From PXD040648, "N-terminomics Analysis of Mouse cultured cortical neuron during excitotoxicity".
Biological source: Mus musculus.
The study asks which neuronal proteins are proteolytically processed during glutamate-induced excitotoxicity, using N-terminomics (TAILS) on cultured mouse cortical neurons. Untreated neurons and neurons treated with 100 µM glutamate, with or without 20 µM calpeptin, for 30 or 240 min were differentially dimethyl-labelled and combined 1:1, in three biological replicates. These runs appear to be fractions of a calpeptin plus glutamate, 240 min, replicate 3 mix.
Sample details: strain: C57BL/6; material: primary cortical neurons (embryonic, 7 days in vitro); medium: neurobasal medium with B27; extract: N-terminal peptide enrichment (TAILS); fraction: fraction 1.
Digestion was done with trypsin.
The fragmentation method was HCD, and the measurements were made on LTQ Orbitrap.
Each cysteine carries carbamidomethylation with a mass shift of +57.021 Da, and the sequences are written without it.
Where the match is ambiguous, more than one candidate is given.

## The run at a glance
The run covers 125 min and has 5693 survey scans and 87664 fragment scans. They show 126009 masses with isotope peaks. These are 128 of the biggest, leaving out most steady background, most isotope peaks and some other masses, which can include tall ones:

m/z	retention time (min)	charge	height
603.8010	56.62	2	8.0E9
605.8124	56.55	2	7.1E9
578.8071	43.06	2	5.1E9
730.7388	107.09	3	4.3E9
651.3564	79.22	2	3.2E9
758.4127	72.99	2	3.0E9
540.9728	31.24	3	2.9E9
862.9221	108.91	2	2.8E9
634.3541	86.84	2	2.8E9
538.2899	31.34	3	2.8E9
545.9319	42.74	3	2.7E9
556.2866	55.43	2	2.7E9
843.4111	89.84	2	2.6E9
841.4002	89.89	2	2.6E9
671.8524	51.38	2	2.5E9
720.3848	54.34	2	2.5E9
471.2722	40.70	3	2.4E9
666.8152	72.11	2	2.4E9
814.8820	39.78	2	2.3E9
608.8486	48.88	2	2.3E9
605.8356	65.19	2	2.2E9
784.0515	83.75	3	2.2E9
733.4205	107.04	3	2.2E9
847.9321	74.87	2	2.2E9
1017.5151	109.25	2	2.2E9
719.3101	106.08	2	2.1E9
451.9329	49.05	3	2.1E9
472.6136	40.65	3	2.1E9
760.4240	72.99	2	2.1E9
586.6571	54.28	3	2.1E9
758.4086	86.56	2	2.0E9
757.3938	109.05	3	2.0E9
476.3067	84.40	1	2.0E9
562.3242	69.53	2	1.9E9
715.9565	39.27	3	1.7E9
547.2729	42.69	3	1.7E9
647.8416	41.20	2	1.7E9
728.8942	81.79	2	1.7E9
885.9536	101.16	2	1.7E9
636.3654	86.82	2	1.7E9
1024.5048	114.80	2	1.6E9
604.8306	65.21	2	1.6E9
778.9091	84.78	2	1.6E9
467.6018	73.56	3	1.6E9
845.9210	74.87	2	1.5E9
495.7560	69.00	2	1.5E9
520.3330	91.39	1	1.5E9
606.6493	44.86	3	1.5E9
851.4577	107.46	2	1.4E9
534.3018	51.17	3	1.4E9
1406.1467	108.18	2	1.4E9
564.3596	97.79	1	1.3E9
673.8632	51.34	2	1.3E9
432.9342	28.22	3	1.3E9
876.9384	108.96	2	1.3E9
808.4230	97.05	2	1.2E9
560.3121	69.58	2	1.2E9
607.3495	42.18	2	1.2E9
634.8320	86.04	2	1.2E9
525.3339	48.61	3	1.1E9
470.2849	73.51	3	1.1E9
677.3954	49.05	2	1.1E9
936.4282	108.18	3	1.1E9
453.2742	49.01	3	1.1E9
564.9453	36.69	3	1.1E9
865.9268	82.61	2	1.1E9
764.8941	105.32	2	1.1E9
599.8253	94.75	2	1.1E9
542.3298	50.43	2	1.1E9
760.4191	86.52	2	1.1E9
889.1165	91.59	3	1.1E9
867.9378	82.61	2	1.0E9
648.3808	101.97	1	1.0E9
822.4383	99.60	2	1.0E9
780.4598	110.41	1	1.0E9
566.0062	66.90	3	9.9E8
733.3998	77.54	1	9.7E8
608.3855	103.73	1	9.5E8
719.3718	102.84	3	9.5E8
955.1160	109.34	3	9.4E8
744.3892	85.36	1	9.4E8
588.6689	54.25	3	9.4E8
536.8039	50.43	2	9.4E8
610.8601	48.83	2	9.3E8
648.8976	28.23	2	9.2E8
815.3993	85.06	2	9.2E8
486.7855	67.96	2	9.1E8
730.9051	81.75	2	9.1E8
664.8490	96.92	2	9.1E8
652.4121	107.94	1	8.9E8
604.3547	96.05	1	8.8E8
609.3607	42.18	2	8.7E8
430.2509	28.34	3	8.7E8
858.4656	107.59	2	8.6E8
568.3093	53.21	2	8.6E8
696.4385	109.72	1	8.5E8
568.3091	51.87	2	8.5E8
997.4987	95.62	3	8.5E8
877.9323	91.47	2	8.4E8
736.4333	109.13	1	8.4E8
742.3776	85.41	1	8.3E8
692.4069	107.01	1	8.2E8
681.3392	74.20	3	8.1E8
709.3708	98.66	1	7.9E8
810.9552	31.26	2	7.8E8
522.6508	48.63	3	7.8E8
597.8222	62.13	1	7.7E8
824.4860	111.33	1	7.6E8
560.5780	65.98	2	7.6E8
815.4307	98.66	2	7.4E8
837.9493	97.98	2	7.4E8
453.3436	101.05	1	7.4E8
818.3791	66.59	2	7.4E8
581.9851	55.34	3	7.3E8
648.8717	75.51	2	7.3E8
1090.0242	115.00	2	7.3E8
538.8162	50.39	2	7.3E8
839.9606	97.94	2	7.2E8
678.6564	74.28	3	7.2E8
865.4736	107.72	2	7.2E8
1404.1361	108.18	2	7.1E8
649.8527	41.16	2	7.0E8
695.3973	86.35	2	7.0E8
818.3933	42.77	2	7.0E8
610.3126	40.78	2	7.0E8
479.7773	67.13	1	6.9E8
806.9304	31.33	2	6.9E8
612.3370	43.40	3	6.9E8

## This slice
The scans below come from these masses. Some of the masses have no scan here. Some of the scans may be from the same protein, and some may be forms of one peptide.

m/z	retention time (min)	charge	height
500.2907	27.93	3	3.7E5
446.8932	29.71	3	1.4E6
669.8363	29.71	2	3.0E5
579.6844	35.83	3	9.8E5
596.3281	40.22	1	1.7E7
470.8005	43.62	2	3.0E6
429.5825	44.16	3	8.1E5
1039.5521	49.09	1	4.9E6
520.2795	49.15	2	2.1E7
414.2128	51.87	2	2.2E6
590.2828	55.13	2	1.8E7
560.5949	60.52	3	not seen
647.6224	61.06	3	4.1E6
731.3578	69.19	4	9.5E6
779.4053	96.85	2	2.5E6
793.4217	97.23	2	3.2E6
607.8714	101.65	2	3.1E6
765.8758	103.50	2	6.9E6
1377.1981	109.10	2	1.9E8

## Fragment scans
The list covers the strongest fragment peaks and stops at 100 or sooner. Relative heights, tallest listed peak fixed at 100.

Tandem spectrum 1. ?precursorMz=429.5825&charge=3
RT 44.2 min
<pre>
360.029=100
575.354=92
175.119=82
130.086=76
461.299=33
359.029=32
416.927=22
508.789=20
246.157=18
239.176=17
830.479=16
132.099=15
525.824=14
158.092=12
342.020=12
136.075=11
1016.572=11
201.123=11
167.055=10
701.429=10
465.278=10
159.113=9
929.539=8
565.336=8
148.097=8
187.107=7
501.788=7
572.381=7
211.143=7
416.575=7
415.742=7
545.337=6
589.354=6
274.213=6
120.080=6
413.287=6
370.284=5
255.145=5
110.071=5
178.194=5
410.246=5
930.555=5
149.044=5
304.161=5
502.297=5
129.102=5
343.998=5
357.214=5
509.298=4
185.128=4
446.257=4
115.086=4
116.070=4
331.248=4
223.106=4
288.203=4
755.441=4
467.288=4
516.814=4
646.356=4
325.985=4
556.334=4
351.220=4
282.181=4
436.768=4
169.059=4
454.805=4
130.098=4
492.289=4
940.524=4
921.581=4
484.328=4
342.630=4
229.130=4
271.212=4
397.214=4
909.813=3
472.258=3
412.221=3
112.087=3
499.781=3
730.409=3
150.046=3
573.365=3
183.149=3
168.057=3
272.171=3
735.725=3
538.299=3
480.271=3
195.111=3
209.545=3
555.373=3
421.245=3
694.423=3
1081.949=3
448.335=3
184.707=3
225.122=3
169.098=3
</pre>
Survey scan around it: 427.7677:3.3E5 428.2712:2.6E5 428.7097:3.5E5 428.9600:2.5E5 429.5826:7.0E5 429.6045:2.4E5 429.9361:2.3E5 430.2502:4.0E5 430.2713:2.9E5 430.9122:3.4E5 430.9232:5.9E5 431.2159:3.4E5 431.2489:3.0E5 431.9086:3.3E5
First choice: (me2)-ELSVEEQIK(me2)R (90%)
From: LIM domain and actin-binding protein 1 (Lima1, Q9ERG0)
Fragment ions: 175.119 is y1 +R; 331.248 is y2 +K(me2); 572.381 is y4 +QI; 701.429 is y5 +E; 351.220 is y5²⁺; 830.479 is y6 +E; 415.742 is y6²⁺; 929.539 is y7 +V; 465.278 is y7²⁺; 1016.572 is y8 +S; 508.789 is y8²⁺; 565.336 is y9²⁺ +L; 158.092 is y1-NH3; 499.781 is y8-H2O²⁺; 556.334 is y9-H2O²⁺; 130.086 is a1; 112.087 is imm. R-NH3

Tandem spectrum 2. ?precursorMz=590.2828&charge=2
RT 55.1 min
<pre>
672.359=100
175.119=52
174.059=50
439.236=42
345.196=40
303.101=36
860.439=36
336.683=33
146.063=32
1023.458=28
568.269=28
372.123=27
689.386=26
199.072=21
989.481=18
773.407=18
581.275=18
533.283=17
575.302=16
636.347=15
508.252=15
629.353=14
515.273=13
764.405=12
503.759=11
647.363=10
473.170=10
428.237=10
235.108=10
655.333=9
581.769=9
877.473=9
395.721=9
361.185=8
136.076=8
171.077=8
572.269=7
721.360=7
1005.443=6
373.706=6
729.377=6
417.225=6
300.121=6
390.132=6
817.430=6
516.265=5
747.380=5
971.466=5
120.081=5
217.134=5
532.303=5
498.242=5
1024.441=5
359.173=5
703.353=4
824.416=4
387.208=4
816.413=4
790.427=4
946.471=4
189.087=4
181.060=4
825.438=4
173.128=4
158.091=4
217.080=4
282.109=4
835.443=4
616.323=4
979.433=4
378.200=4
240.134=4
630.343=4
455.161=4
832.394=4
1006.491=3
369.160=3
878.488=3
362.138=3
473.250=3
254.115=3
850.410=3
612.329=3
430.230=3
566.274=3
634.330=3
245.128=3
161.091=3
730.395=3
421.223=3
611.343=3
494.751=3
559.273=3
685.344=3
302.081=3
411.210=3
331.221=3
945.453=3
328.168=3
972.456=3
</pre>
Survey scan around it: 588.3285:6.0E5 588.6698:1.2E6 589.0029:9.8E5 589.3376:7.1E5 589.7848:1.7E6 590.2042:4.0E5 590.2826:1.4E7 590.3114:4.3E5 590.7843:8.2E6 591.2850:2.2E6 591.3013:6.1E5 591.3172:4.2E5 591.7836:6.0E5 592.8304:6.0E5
First choice: (ac)-MESTPFNRR (99%)
From: LIM domain and actin-binding protein 1 (Lima1, Q9ERG0)
Fragment ions: 175.119 is y1 +R; 331.221 is y2 +R; 689.386 is y5 +PFN; 345.196 is y5²⁺; 790.427 is y6 +T; 395.721 is y6²⁺; 877.473 is y7 +S; 439.236 is y7²⁺; 503.759 is y8²⁺ +E; 174.059 is b1 +(ac)-M; 303.101 is b2 +E; 390.132 is b3 +S; 1005.443 is b8; 158.091 is y1-NH3; 428.237 is y3-NH3; 575.302 is y4-NH3; 672.359 is y5-NH3; 336.683 is y5-NH3²⁺; 773.407 is y6-NH3; 387.208 is y6-NH3²⁺; 860.439 is y7-NH3; 430.230 is y7-H2O²⁺; 989.481 is y8-NH3; 494.751 is y8-H2O²⁺; 372.123 is b3-H2O; 473.170 is b4-H2O; 146.063 is a1; 362.138 is a3; 581.275 is precursor-H2O²⁺; 581.769 is precursor-NH3²⁺; 161.091 is int(ST-CO); 171.077 is int(ST-H2O); 189.087 is int(ST); 199.072 is int(ES-H2O); 217.080 is int(ES); 217.134 is int(PF-CO); 245.128 is int(PF); 359.173 is int(PFN); 515.273 is int(PFNR); 120.081 is imm. F

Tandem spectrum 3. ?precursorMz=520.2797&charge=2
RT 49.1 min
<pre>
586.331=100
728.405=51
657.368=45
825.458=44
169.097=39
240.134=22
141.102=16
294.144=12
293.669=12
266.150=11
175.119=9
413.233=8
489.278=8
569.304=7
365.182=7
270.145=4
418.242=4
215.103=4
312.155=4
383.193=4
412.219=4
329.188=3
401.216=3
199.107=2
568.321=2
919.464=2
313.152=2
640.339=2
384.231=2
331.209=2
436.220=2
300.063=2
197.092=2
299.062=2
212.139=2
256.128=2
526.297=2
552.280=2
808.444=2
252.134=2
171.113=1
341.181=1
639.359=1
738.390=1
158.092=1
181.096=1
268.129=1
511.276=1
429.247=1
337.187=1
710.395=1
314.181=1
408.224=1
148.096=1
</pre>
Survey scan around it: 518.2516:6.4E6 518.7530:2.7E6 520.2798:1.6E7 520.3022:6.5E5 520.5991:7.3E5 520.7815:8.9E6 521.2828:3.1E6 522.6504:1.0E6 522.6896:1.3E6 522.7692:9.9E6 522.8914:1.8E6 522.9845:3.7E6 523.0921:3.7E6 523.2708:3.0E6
First choice: (ac)-ATPAAPASGVR (99%)
From: Protein YIPF3 (Yipf3, Q3UDR8)
Fragment ions: 175.119 is y1 +R; 331.209 is y3 +GV; 418.242 is y4 +S; 489.278 is y5 +A; 586.331 is y6 +P; 293.669 is y6²⁺; 657.368 is y7 +A; 329.188 is y7²⁺; 728.405 is y8 +A; 825.458 is y9 +P; 413.233 is y9²⁺; 215.103 is b2 +(ac)-AT; 312.155 is b3 +P; 383.193 is b4 +A; 158.092 is y1-NH3; 314.181 is y3-NH3; 401.216 is y4-NH3; 568.321 is y6-H2O; 569.304 is y6-NH3; 639.359 is y7-H2O; 640.339 is y7-NH3; 710.395 is y8-H2O; 197.092 is b2-H2O; 294.144 is b3-H2O; 365.182 is b4-H2O; 436.220 is b5-H2O; 511.276 is precursor-H2O²⁺; 141.102 is int(PA-CO); 169.097 is int(PA); 171.113 is int(TP-CO); 181.096 is int(TP-H2O); 199.107 is int(TP); 240.134 is int(PAA); 252.134 is int(TPA-H2O); 256.128 is int(PAS); 270.145 is int(TPA); 313.152 is int(PASG); 337.187 is int(PAAP); 341.181 is int(TPAA); 408.224 is int(PAAPA); 412.219 is int(PASGV)

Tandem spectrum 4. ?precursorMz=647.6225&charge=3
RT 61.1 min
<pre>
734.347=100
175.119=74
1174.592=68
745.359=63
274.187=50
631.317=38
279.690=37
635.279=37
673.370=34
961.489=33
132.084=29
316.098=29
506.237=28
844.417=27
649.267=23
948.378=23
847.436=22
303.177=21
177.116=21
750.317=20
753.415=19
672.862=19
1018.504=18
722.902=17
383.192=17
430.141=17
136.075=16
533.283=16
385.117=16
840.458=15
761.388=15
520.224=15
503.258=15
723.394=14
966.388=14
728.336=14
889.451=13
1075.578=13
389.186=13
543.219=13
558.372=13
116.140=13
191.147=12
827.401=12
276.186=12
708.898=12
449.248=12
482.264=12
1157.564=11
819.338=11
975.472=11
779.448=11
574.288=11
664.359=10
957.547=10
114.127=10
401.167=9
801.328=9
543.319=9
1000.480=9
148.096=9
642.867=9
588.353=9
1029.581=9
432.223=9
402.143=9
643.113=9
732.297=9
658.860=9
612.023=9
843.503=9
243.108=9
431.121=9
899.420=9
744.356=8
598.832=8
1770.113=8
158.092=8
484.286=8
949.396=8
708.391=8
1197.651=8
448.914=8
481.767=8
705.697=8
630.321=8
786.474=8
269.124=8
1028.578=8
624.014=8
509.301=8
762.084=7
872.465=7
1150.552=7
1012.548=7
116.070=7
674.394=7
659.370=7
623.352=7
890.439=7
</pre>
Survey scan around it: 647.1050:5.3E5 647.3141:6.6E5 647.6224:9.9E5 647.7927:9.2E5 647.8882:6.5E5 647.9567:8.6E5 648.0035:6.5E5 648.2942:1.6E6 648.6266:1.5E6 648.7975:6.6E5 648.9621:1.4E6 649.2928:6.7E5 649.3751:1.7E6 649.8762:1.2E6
First choice: (me2)-MAGTMETSEMVNGAAEQR (90%)
From: Spectrin beta chain, non-erythrocytic 1 (Sptbn1, Q62261)
Fragment ions: 175.119 is y1 +R; 303.177 is y2 +Q; 432.223 is y3 +E; 503.258 is y4 +A; 574.288 is y5 +A; 631.317 is y6 +G; 745.359 is y7 +N; 844.417 is y8 +V; 975.472 is y9 +M; 389.186 is b4; 520.224 is b5 +M; 649.267 is b6 +E; 750.317 is b7 +T; 966.388 is b9 +SE; 158.092 is y1-NH3; 728.336 is y7-NH3; 827.401 is y8-NH3; 732.297 is b7-H2O; 819.338 is b8-H2O; 948.378 is b9-H2O; 132.084 is a1; 243.108 is int(NGA)

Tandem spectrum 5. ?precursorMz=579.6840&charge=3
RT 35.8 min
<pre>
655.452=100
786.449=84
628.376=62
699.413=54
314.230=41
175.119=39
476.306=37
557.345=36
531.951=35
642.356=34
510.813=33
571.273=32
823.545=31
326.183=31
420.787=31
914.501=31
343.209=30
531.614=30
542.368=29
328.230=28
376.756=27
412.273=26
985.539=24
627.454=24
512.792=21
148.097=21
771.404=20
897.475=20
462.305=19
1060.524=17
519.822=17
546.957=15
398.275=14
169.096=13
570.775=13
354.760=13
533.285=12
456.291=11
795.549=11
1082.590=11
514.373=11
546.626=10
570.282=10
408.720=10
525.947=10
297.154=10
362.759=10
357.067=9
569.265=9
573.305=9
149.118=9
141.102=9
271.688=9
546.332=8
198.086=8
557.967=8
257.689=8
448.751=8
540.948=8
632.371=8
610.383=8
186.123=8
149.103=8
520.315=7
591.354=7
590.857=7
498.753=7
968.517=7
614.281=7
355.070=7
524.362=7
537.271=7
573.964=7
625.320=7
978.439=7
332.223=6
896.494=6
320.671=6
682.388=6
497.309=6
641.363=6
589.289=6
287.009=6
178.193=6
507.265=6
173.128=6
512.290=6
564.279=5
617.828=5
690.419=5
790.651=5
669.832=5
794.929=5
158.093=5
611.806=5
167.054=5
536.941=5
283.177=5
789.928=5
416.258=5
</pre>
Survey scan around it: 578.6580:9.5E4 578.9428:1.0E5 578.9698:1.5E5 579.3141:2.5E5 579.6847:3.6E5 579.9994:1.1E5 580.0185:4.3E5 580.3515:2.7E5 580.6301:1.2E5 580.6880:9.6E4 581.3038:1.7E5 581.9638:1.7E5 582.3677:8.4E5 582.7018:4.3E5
First choice: K(me2)AK(me2)SALPAQSAATLPAR (75%); (me2)-KAK(me2)SALPAQSAATLPAR (10%)
Same sequence; the site is what is uncertain.
From: Spectrin beta chain, non-erythrocytic 1 (Sptbn1, Q62261)
Fragment ions (best match): 175.119 is y1 +R; 343.209 is y3 +PA; 456.291 is y4 +L; 557.345 is y5 +T; 628.376 is y6 +A; 699.413 is y7 +A; 786.449 is y8 +S; 914.501 is y9 +Q; 985.539 is y10 +A; 1082.590 is y11 +P; 542.368 is b5; 271.688 is b5²⁺; 655.452 is b6 +L; 328.230 is b6²⁺; 376.756 is b7²⁺ +P; 823.545 is b8 +A; 412.273 is b8²⁺; 476.306 is b9²⁺ +Q; 519.822 is b10²⁺ +S; 590.857 is b12²⁺ +AA; 158.093 is y1-NH3; 326.183 is y3-NH3; 682.388 is y7-NH3; 896.494 is y9-H2O; 897.475 is y9-NH3; 448.751 is y9-H2O²⁺; 968.517 is y10-NH3; 533.285 is y11-NH3²⁺; 524.362 is b5-H2O; 510.813 is b10-H2O²⁺; 546.332 is b11-H2O²⁺; 632.371 is b13-H2O²⁺; 514.373 is a5; 627.454 is a6; 795.549 is a8; 141.102 is int(PA-CO); 169.096 is int(PA); 297.154 is int(PAQ); 591.354 is b12²⁺ iso1

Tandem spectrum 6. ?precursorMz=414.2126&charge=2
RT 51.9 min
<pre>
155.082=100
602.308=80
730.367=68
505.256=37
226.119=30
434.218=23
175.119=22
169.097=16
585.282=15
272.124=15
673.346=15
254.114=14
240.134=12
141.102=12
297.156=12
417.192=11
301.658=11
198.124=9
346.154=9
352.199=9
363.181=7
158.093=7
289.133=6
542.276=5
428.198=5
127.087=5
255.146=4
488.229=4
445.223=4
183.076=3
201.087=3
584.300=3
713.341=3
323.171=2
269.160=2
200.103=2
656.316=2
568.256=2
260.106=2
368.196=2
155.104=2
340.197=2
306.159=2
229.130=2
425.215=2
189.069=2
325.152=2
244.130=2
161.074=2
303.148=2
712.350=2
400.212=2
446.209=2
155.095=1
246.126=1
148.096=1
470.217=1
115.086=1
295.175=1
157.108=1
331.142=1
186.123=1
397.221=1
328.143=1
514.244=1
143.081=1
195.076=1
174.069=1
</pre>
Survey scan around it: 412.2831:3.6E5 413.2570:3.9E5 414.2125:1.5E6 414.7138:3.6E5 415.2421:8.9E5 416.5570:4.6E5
First choice: PGAPAAGMR (99%)
From: Carboxypeptidase E (Cpe, Q00493)
Fragment ions: 175.119 is y1 +R; 306.159 is y2 +M; 363.181 is y3 +G; 434.218 is y4 +A; 505.256 is y5 +A; 602.308 is y6 +P; 301.658 is y6²⁺; 673.346 is y7 +A; 730.367 is y8 +G; 155.082 is b2 +PG; 226.119 is b3 +A; 323.171 is b4 +P; 157.108 is y1-H2O; 158.093 is y1-NH3; 289.133 is y2-NH3; 346.154 is y3-NH3; 417.192 is y4-NH3; 488.229 is y5-NH3; 585.282 is y6-NH3; 656.316 is y7-NH3; 713.341 is y8-NH3; 127.087 is a2; 198.124 is a3; 295.175 is a4; 115.086 is int(AA-CO); 141.102 is int(AP-CO); 143.081 is int(AA); 161.074 is int(GM-CO); 169.097 is int(AP); 189.069 is int(GM); 200.103 is int(AAG); 240.134 is int(APA); 260.106 is int(AGM); 297.156 is int(GAPA); 331.142 is int(AAGM); 428.198 is int(PAAGM)

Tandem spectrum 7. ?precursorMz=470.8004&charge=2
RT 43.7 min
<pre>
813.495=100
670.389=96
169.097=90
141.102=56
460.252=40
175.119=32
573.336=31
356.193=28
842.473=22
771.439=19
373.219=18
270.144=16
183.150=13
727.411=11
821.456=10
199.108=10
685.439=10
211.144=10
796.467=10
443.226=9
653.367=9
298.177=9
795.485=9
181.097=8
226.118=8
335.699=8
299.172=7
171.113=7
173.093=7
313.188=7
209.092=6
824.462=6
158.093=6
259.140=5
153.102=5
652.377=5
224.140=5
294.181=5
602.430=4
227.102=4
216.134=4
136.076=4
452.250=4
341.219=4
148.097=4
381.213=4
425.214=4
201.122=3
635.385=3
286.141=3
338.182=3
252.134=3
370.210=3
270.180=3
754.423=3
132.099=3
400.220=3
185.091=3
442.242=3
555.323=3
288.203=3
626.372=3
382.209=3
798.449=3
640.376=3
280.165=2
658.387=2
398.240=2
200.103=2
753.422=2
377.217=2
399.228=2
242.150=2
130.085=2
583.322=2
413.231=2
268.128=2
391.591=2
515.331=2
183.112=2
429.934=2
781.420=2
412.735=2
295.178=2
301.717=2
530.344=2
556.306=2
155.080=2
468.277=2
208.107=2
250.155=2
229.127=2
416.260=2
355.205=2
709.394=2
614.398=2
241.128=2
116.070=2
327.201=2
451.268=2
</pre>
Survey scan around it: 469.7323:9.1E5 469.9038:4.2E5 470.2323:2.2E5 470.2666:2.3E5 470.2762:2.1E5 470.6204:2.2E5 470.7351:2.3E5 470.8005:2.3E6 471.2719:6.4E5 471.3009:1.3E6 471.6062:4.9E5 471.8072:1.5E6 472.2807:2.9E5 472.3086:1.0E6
First choice: (me2)-VQAVVAVAR (90%)
From: Spectrin beta chain, non-erythrocytic 1 (Sptbn1, Q62261)
Fragment ions: 175.119 is y1 +R; 416.260 is y4 +AVA; 515.331 is y5 +V; 614.398 is y6 +V; 685.439 is y7 +A; 813.495 is y8 +Q; 327.201 is b3 +(me2)-VQA; 158.093 is y1-NH3; 229.127 is y2-NH3; 796.467 is y8-NH3

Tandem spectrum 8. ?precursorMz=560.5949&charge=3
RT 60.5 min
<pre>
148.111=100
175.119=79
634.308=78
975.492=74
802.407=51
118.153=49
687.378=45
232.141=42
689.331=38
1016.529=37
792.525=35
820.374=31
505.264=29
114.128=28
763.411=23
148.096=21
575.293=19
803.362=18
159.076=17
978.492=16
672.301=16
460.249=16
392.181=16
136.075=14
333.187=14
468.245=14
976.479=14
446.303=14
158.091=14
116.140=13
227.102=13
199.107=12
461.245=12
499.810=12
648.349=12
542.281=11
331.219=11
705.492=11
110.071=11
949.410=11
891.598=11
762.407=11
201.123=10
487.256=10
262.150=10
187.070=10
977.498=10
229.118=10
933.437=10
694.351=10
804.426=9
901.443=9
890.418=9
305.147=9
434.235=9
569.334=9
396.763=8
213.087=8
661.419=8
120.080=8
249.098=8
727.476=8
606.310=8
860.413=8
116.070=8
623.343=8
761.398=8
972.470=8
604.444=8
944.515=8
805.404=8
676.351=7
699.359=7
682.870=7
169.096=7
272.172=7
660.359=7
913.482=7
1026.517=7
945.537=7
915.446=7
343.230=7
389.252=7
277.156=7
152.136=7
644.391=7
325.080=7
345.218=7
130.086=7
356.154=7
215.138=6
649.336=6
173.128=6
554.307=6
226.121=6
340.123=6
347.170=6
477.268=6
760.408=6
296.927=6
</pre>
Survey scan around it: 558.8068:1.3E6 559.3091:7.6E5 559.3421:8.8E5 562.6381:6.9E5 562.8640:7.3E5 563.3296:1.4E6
First choice: (me2)-FESLEPEMNNQASR (90%)
From: Spectrin beta chain, non-erythrocytic 1 (Sptbn1, Q62261)
Fragment ions: 175.119 is y1 +R; 262.150 is y2 +S; 333.187 is y3 +A; 461.245 is y4 +Q; 575.293 is y5 +N; 689.331 is y6 +N; 820.374 is y7 +M; 949.410 is y8 +E; 305.147 is b2 +(me2)-FE; 392.181 is b3 +S; 505.264 is b4 +L; 634.308 is b5 +E; 158.091 is y1-NH3; 672.301 is y6-NH3; 487.256 is b4-H2O; 148.111 is a1; 277.156 is a2; 477.268 is a4; 606.310 is a5; 120.080 is imm. F

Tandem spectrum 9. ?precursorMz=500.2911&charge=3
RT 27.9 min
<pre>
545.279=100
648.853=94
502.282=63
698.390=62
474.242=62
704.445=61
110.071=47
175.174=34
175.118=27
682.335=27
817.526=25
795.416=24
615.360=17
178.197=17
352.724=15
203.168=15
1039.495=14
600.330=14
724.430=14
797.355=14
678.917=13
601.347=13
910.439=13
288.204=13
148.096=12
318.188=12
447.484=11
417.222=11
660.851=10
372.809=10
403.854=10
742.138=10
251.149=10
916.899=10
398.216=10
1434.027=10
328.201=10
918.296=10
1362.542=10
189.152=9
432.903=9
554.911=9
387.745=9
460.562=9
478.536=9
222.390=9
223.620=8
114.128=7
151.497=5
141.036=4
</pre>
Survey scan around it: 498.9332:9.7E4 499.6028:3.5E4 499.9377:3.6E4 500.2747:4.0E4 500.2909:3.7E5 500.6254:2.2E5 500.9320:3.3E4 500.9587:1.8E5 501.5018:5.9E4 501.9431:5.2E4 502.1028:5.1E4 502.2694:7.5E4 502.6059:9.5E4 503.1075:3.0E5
First choice: (me2+4)-AVPK(me2+4)EDIHAGGGGAR (90%)
From: Heterogeneous nuclear ribonucleoprotein A0 (Hnrnpa0, Q9CX86)
Fragment ions: 175.118 is y1 +R; 417.222 is y5; 474.242 is y6 +G; 545.279 is y7 +A; 682.335 is y8 +H; 795.416 is y9 +I; 398.216 is y9²⁺; 910.439 is y10 +D; 1039.495 is y11 +E; 600.330 is y12²⁺ +K(me2+4); 648.853 is y13²⁺ +P; 432.903 is y13³⁺; 698.390 is y14²⁺ +V; 203.168 is b2 +(me2+4)-AV; 704.445 is b6; 352.724 is b6²⁺; 817.526 is b7 +I; 175.174 is a2; 251.149 is int(IH); 502.282 is int(PK(me2+4)ED); 110.071 is imm. H

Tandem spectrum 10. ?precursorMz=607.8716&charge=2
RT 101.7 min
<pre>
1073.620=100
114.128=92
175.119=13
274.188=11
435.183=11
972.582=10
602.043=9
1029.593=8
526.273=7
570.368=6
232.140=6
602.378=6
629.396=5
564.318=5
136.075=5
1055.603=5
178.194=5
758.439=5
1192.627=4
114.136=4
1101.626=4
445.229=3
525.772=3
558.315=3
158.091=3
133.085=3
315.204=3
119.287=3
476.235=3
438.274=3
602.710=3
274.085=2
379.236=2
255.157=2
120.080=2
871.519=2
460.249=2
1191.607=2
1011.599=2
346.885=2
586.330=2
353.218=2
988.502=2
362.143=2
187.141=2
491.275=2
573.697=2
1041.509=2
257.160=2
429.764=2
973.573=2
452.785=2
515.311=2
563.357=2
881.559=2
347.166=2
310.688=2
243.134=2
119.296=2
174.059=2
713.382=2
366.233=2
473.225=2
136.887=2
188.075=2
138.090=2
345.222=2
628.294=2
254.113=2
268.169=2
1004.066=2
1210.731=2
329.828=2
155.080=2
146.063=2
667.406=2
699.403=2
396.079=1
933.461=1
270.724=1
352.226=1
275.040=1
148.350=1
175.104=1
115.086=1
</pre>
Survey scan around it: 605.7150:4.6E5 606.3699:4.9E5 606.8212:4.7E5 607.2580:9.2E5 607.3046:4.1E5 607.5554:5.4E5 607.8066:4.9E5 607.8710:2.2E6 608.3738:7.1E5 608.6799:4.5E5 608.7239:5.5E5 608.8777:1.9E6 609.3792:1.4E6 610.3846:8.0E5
First choice: (me2)-LTTLELLEVR (90%)
From: Spectrin beta chain, non-erythrocytic 1 (Sptbn1, Q62261)
Fragment ions: 175.119 is y1 +R; 274.188 is y2 +V; 629.396 is y5 +LLE; 315.204 is y5²⁺; 758.439 is y6 +E; 871.519 is y7 +L; 972.582 is y8 +T; 1073.620 is y9 +T; 158.091 is y1-NH3; 257.160 is y2-NH3; 1055.603 is y9-H2O; 114.128 is a1; 243.134 is int(LE); 445.229 is int(TTLE)

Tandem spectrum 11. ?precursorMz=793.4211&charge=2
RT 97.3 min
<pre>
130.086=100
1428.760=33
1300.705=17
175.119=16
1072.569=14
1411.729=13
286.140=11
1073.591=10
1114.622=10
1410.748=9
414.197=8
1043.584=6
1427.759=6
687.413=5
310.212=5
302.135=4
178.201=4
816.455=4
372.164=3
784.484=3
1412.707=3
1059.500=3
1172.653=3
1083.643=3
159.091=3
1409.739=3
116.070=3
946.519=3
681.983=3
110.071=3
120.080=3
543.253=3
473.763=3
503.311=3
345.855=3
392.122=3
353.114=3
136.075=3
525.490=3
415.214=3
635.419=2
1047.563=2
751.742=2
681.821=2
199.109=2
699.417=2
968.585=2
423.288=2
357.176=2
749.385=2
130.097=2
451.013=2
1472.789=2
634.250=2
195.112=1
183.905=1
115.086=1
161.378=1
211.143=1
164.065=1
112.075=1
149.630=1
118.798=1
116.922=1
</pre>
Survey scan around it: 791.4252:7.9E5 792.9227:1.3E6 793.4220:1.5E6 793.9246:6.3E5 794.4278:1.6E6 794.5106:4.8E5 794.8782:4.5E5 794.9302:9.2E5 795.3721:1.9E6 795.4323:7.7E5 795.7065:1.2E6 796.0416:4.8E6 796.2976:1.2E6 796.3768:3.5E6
First choice: (me2)-EQWANLEQLSAIR (90%)
From: Spectrin beta chain, non-erythrocytic 1 (Sptbn1, Q62261)
Fragment ions: 175.119 is y1 +R; 687.413 is y6; 816.455 is y7 +E; 1043.584 is y9 +NL; 1114.622 is y10 +A; 1300.705 is y11 +W; 1428.760 is y12 +Q; 286.140 is b2 +(me2)-EQ; 543.253 is b4 +WA; 1411.729 is b12; 1410.748 is y12-H2O; 130.086 is a1; 357.176 is int(NLE); 372.164 is int(WAN); 159.091 is imm. W

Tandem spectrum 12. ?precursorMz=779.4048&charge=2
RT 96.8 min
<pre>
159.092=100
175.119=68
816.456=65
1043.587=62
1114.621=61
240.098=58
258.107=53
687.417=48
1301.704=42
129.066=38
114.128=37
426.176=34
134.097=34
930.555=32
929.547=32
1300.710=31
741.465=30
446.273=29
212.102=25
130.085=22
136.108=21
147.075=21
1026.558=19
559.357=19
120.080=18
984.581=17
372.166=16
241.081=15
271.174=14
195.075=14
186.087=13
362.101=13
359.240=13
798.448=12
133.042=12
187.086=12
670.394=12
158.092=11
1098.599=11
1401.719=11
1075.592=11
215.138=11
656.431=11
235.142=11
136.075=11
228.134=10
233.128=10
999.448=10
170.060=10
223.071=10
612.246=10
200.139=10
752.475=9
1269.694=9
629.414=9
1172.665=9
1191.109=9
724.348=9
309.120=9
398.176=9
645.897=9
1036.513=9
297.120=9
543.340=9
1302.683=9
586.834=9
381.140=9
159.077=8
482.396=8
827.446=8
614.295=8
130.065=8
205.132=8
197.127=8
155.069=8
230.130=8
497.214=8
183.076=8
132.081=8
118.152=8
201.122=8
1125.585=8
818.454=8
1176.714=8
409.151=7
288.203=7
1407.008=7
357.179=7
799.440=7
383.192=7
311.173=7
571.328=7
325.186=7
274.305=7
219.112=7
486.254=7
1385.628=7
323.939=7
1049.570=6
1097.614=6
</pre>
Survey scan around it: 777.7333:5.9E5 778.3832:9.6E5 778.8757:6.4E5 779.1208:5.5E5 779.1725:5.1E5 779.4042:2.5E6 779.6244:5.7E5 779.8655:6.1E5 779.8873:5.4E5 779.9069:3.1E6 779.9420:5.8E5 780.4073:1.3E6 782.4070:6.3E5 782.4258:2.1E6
Relative to scan 11, this peptide measures about 28.03 Da lighter. Shared peaks include scan 11's y1, y6, y7, y9, y10 and y11. Moved by the same mass: scan 11's b2 to 258.107.
First choice: EQWANLEQLSAIR (99%)
From: Spectrin beta chain, non-erythrocytic 1 (Sptbn1, Q62261)
Fragment ions: 175.119 is y1 +R; 288.203 is y2 +I; 359.240 is y3 +A; 446.273 is y4 +S; 559.357 is y5 +L; 687.417 is y6 +Q; 816.456 is y7 +E; 929.547 is y8 +L; 1043.587 is y9 +N; 1114.621 is y10 +A; 1300.710 is y11 +W; 258.107 is b2 +EQ; 999.448 is b8; 158.092 is y1-NH3; 271.174 is y2-NH3; 670.394 is y6-NH3; 798.448 is y7-H2O; 799.440 is y7-NH3; 1026.558 is y9-NH3; 240.098 is b2-H2O; 241.081 is b2-NH3; 426.176 is b3-H2O; 497.214 is b4-H2O; 612.246 is b5-NH3; 724.348 is b6-H2O; 159.077 is int(SA); 186.087 is int(AN); 200.139 is int(NL-CO); 201.122 is int(LS); 228.134 is int(NL); 357.179 is int(NLE); 372.166 is int(WAN); 159.092 is imm. W; 930.555 is y8 iso1; 1301.704 is y11 iso1

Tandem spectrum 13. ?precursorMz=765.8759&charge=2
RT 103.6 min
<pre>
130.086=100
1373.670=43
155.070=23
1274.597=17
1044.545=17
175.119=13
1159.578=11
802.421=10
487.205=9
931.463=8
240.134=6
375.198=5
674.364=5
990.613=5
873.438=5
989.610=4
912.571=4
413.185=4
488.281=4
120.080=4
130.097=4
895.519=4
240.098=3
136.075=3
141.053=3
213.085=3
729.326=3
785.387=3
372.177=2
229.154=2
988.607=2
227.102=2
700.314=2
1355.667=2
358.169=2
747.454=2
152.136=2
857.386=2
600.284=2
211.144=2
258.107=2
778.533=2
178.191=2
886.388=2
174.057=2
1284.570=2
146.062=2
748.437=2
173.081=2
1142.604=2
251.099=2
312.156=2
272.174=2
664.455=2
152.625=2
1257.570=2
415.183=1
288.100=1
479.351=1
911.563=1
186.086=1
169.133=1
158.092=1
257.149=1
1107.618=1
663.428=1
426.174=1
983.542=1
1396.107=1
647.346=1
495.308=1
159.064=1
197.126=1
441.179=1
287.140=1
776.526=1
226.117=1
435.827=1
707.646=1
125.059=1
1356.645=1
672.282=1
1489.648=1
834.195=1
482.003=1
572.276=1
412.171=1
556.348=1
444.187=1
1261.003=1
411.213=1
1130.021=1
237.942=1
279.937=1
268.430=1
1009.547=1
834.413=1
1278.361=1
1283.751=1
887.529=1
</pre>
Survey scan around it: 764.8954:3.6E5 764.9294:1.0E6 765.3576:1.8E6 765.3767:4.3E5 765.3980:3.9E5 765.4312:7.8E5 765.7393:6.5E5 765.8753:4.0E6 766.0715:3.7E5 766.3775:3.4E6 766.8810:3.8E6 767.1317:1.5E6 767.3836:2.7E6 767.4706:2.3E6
First choice: (me2)-EVDDLEQWIAER (90%)
From: Spectrin beta chain, non-erythrocytic 1 (Sptbn1, Q62261)
Fragment ions: 175.119 is y1 +R; 375.198 is y3 +AE; 488.281 is y4 +I; 674.364 is y5 +W; 802.421 is y6 +Q; 931.463 is y7 +E; 1044.545 is y8 +L; 1159.578 is y9 +D; 1274.597 is y10 +D; 1373.670 is y11 +V; 257.149 is b2 +(me2)-EV; 372.177 is b3 +D; 487.205 is b4 +D; 600.284 is b5 +L; 729.326 is b6 +E; 857.386 is b7 +Q; 1356.645 is b11; 158.092 is y1-NH3; 287.140 is y2-NH3; 358.169 is y3-NH3; 785.387 is y6-NH3; 1257.570 is y10-NH3; 1355.667 is y11-H2O; 130.086 is a1; 229.154 is a2; 240.098 is int(EQ-H2O); 258.107 is int(EQ); 426.174 is int(EQW-H2O); 444.187 is int(EQW)

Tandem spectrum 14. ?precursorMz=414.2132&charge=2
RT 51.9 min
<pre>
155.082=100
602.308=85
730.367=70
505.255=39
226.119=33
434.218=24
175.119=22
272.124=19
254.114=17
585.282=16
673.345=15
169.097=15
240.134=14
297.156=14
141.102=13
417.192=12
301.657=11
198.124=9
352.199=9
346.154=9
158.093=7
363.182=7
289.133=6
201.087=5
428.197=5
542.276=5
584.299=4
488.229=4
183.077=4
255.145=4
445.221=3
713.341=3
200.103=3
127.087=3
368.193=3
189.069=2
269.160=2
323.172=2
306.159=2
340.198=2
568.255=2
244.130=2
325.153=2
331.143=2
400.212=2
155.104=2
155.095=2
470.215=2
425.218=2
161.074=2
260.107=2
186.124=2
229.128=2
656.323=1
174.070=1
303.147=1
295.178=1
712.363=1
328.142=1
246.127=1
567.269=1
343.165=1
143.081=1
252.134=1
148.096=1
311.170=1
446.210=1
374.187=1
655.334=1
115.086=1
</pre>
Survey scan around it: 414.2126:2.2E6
The same precursor as scan 6 and at about the same time. Shared peaks include scan 6's y2, y3, y4, y5, y6, y6²⁺, y7 and y8.
First choice: PGAPAAGMR (99%)
From: Carboxypeptidase E (Cpe, Q00493)
Fragment ions: 175.119 is y1 +R; 306.159 is y2 +M; 363.182 is y3 +G; 434.218 is y4 +A; 505.255 is y5 +A; 602.308 is y6 +P; 301.657 is y6²⁺; 673.345 is y7 +A; 730.367 is y8 +G; 155.082 is b2 +PG; 226.119 is b3 +A; 323.172 is b4 +P; 158.093 is y1-NH3; 289.133 is y2-NH3; 346.154 is y3-NH3; 417.192 is y4-NH3; 488.229 is y5-NH3; 585.282 is y6-NH3; 656.323 is y7-NH3; 713.341 is y8-NH3; 127.087 is a2; 198.124 is a3; 295.178 is a4; 115.086 is int(AA-CO); 141.102 is int(AP-CO); 143.081 is int(AA); 161.074 is int(GM-CO); 169.097 is int(AP); 189.069 is int(GM); 200.103 is int(AAG); 240.134 is int(APA); 260.107 is int(AGM); 297.156 is int(GAPA); 311.170 is int(APAA); 331.143 is int(AAGM); 428.197 is int(PAAGM)

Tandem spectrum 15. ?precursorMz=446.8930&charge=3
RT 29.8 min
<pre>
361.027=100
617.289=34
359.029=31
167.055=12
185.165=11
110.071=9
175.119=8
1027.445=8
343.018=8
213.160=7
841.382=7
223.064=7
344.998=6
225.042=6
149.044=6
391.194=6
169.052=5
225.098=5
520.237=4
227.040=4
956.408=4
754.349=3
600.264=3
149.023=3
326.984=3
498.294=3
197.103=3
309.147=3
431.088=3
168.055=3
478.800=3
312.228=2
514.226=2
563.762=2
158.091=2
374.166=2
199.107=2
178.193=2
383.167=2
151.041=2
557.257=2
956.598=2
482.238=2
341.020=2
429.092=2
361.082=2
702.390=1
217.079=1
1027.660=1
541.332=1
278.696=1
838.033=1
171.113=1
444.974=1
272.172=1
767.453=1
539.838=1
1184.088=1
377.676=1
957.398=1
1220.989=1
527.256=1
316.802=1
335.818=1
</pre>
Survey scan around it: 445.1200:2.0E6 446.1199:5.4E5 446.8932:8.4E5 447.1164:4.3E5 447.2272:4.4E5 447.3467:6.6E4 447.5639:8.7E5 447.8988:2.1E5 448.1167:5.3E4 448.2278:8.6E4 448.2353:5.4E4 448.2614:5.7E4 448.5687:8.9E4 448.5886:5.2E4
First choice: (me2)-ALVADSHPESER (90%)
From: Spectrin beta chain, non-erythrocytic 1 (Sptbn1, Q62261)
Fragment ions: 175.119 is y1 +R; 391.194 is y3 +SE; 520.237 is y4 +E; 617.289 is y5 +P; 309.147 is y5²⁺; 754.349 is y6 +H; 377.676 is y6²⁺; 841.382 is y7 +S; 956.408 is y8 +D; 1027.445 is y9 +A; 514.226 is y9²⁺; 563.762 is y10²⁺ +V; 213.160 is b2 +(me2)-AL; 312.228 is b3 +V; 498.294 is b5 +AD; 158.091 is y1-NH3; 374.166 is y3-NH3; 600.264 is y5-NH3; 185.165 is a2; 110.071 is imm. H

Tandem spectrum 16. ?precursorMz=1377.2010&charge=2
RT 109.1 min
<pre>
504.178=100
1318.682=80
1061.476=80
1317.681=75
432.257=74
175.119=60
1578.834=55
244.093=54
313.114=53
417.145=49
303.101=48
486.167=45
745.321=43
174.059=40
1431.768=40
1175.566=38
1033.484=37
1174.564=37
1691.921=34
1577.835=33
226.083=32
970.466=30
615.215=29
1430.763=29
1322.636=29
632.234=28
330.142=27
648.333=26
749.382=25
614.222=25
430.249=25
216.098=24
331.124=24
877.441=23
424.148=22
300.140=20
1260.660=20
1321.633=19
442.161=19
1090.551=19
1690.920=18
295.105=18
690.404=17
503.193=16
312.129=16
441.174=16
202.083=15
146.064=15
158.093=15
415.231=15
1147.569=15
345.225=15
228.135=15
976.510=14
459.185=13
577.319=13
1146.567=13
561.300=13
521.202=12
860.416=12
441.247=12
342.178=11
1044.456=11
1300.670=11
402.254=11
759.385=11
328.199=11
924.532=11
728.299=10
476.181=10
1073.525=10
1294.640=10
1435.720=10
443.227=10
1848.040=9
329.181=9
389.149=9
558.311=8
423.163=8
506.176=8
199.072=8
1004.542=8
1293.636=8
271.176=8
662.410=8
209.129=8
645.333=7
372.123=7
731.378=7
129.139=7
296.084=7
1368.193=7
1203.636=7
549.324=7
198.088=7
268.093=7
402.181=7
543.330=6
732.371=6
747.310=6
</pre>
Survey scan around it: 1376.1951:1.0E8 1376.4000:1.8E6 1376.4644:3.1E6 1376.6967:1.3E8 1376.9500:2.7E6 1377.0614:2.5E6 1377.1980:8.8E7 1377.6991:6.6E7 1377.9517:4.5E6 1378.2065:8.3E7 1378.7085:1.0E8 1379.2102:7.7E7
First choice: (me2)-M(ox)ENSQLCK(me2)LFIGGLNVQTSESGLR (90%)
From: Heterogeneous nuclear ribonucleoprotein A0 (Hnrnpa0, Q9CX86)
Fragment ions: 175.119 is y1 +R; 345.225 is y3 +GL; 432.257 is y4 +S; 561.300 is y5 +E; 648.333 is y6 +S; 749.382 is y7 +T; 877.441 is y8 +Q; 976.510 is y9 +V; 1090.551 is y10 +N; 1203.636 is y11 +L; 1260.660 is y12 +G; 1317.681 is y13 +G; 1430.763 is y14 +I; 1577.835 is y15 +F; 1690.920 is y16 +L; 158.093 is y1-NH3; 271.176 is y2-NH3; 328.199 is y3-NH3; 415.231 is y4-NH3; 731.378 is y7-H2O; 860.416 is y8-NH3; 1073.525 is y10-NH3; 1368.193 is precursor-H2O²⁺; 228.135 is int(IGG); 312.129 is int(NSQ-H2O); 313.114 is int(ENS-H2O); 329.181 is int(SQL); 330.142 is int(NSQ); 331.124 is int(ENS); 342.178 is int(NVQ); 402.181 is int(QLC); 430.249 is int(LCK(me2)); 443.227 is int(NSQL); 459.185 is int(ENSQ); 543.330 is int(LCK(me2)L); 558.311 is int(QLCK(me2)); 577.319 is int(CK(me2)LF); 1318.682 is y13 iso1; 1431.768 is y14 iso1; 1578.834 is y15 iso1; 1691.921 is y16 iso1

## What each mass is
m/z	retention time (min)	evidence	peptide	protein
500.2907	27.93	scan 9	(me2+4)-AVPK(me2+4)EDIHAGGGGAR	Hnrnpa0
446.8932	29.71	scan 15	(me2)-ALVADSHPESER	Sptbn1
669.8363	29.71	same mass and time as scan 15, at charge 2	(me2)-ALVADSHPESER	Sptbn1
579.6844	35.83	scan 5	K(me2)AK(me2)SALPAQSAATLPAR (site uncertain)	Sptbn1
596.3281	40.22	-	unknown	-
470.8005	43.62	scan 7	(me2)-VQAVVAVAR	Sptbn1
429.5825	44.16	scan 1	(me2)-ELSVEEQIK(me2)R	Lima1
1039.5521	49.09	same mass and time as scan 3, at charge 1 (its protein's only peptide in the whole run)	(ac)-ATPAAPASGVR	Yipf3 (rests on one peptide)
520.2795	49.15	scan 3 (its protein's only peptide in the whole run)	(ac)-ATPAAPASGVR	Yipf3 (rests on one peptide)
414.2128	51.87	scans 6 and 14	PGAPAAGMR	Cpe
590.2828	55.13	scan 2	(ac)-MESTPFNRR	Lima1
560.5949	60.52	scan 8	(me2)-FESLEPEMNNQASR	Sptbn1
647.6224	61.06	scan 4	(me2)-MAGTMETSEMVNGAAEQR	Sptbn1
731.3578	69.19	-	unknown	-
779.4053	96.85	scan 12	EQWANLEQLSAIR	Sptbn1
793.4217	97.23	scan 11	(me2)-EQWANLEQLSAIR	Sptbn1
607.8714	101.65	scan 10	(me2)-LTTLELLEVR	Sptbn1
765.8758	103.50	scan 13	(me2)-EVDDLEQWIAER	Sptbn1
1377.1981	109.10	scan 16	(me2)-M(ox)ENSQLCK(me2)LFIGGLNVQTSESGLR	Hnrnpa0

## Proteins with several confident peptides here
- Scans 1 and 2: 2 peptides of LIM domain and actin-binding protein 1 (Lima1, Q9ERG0). These scans cover residues 1-9 and 733-742 of its 753 residues.
- Scans 4, 5, 7, 8, 10, 11, 12, 13 and 15: 8 peptides of Spectrin beta chain, non-erythrocytic 1 (Sptbn1, Q62261). These scans cover residues 478-486, 724-736, 891-904, 1657-1668, 1706-1717, 2079-2088, 2140-2157 and 2174-2190 of its 2363 residues.
- Scans 9 and 16: 2 peptides of Heterogeneous nuclear ribonucleoprotein A0 (Hnrnpa0, Q9CX86). These scans cover residues 1-24 and 173-187 of its 305 residues.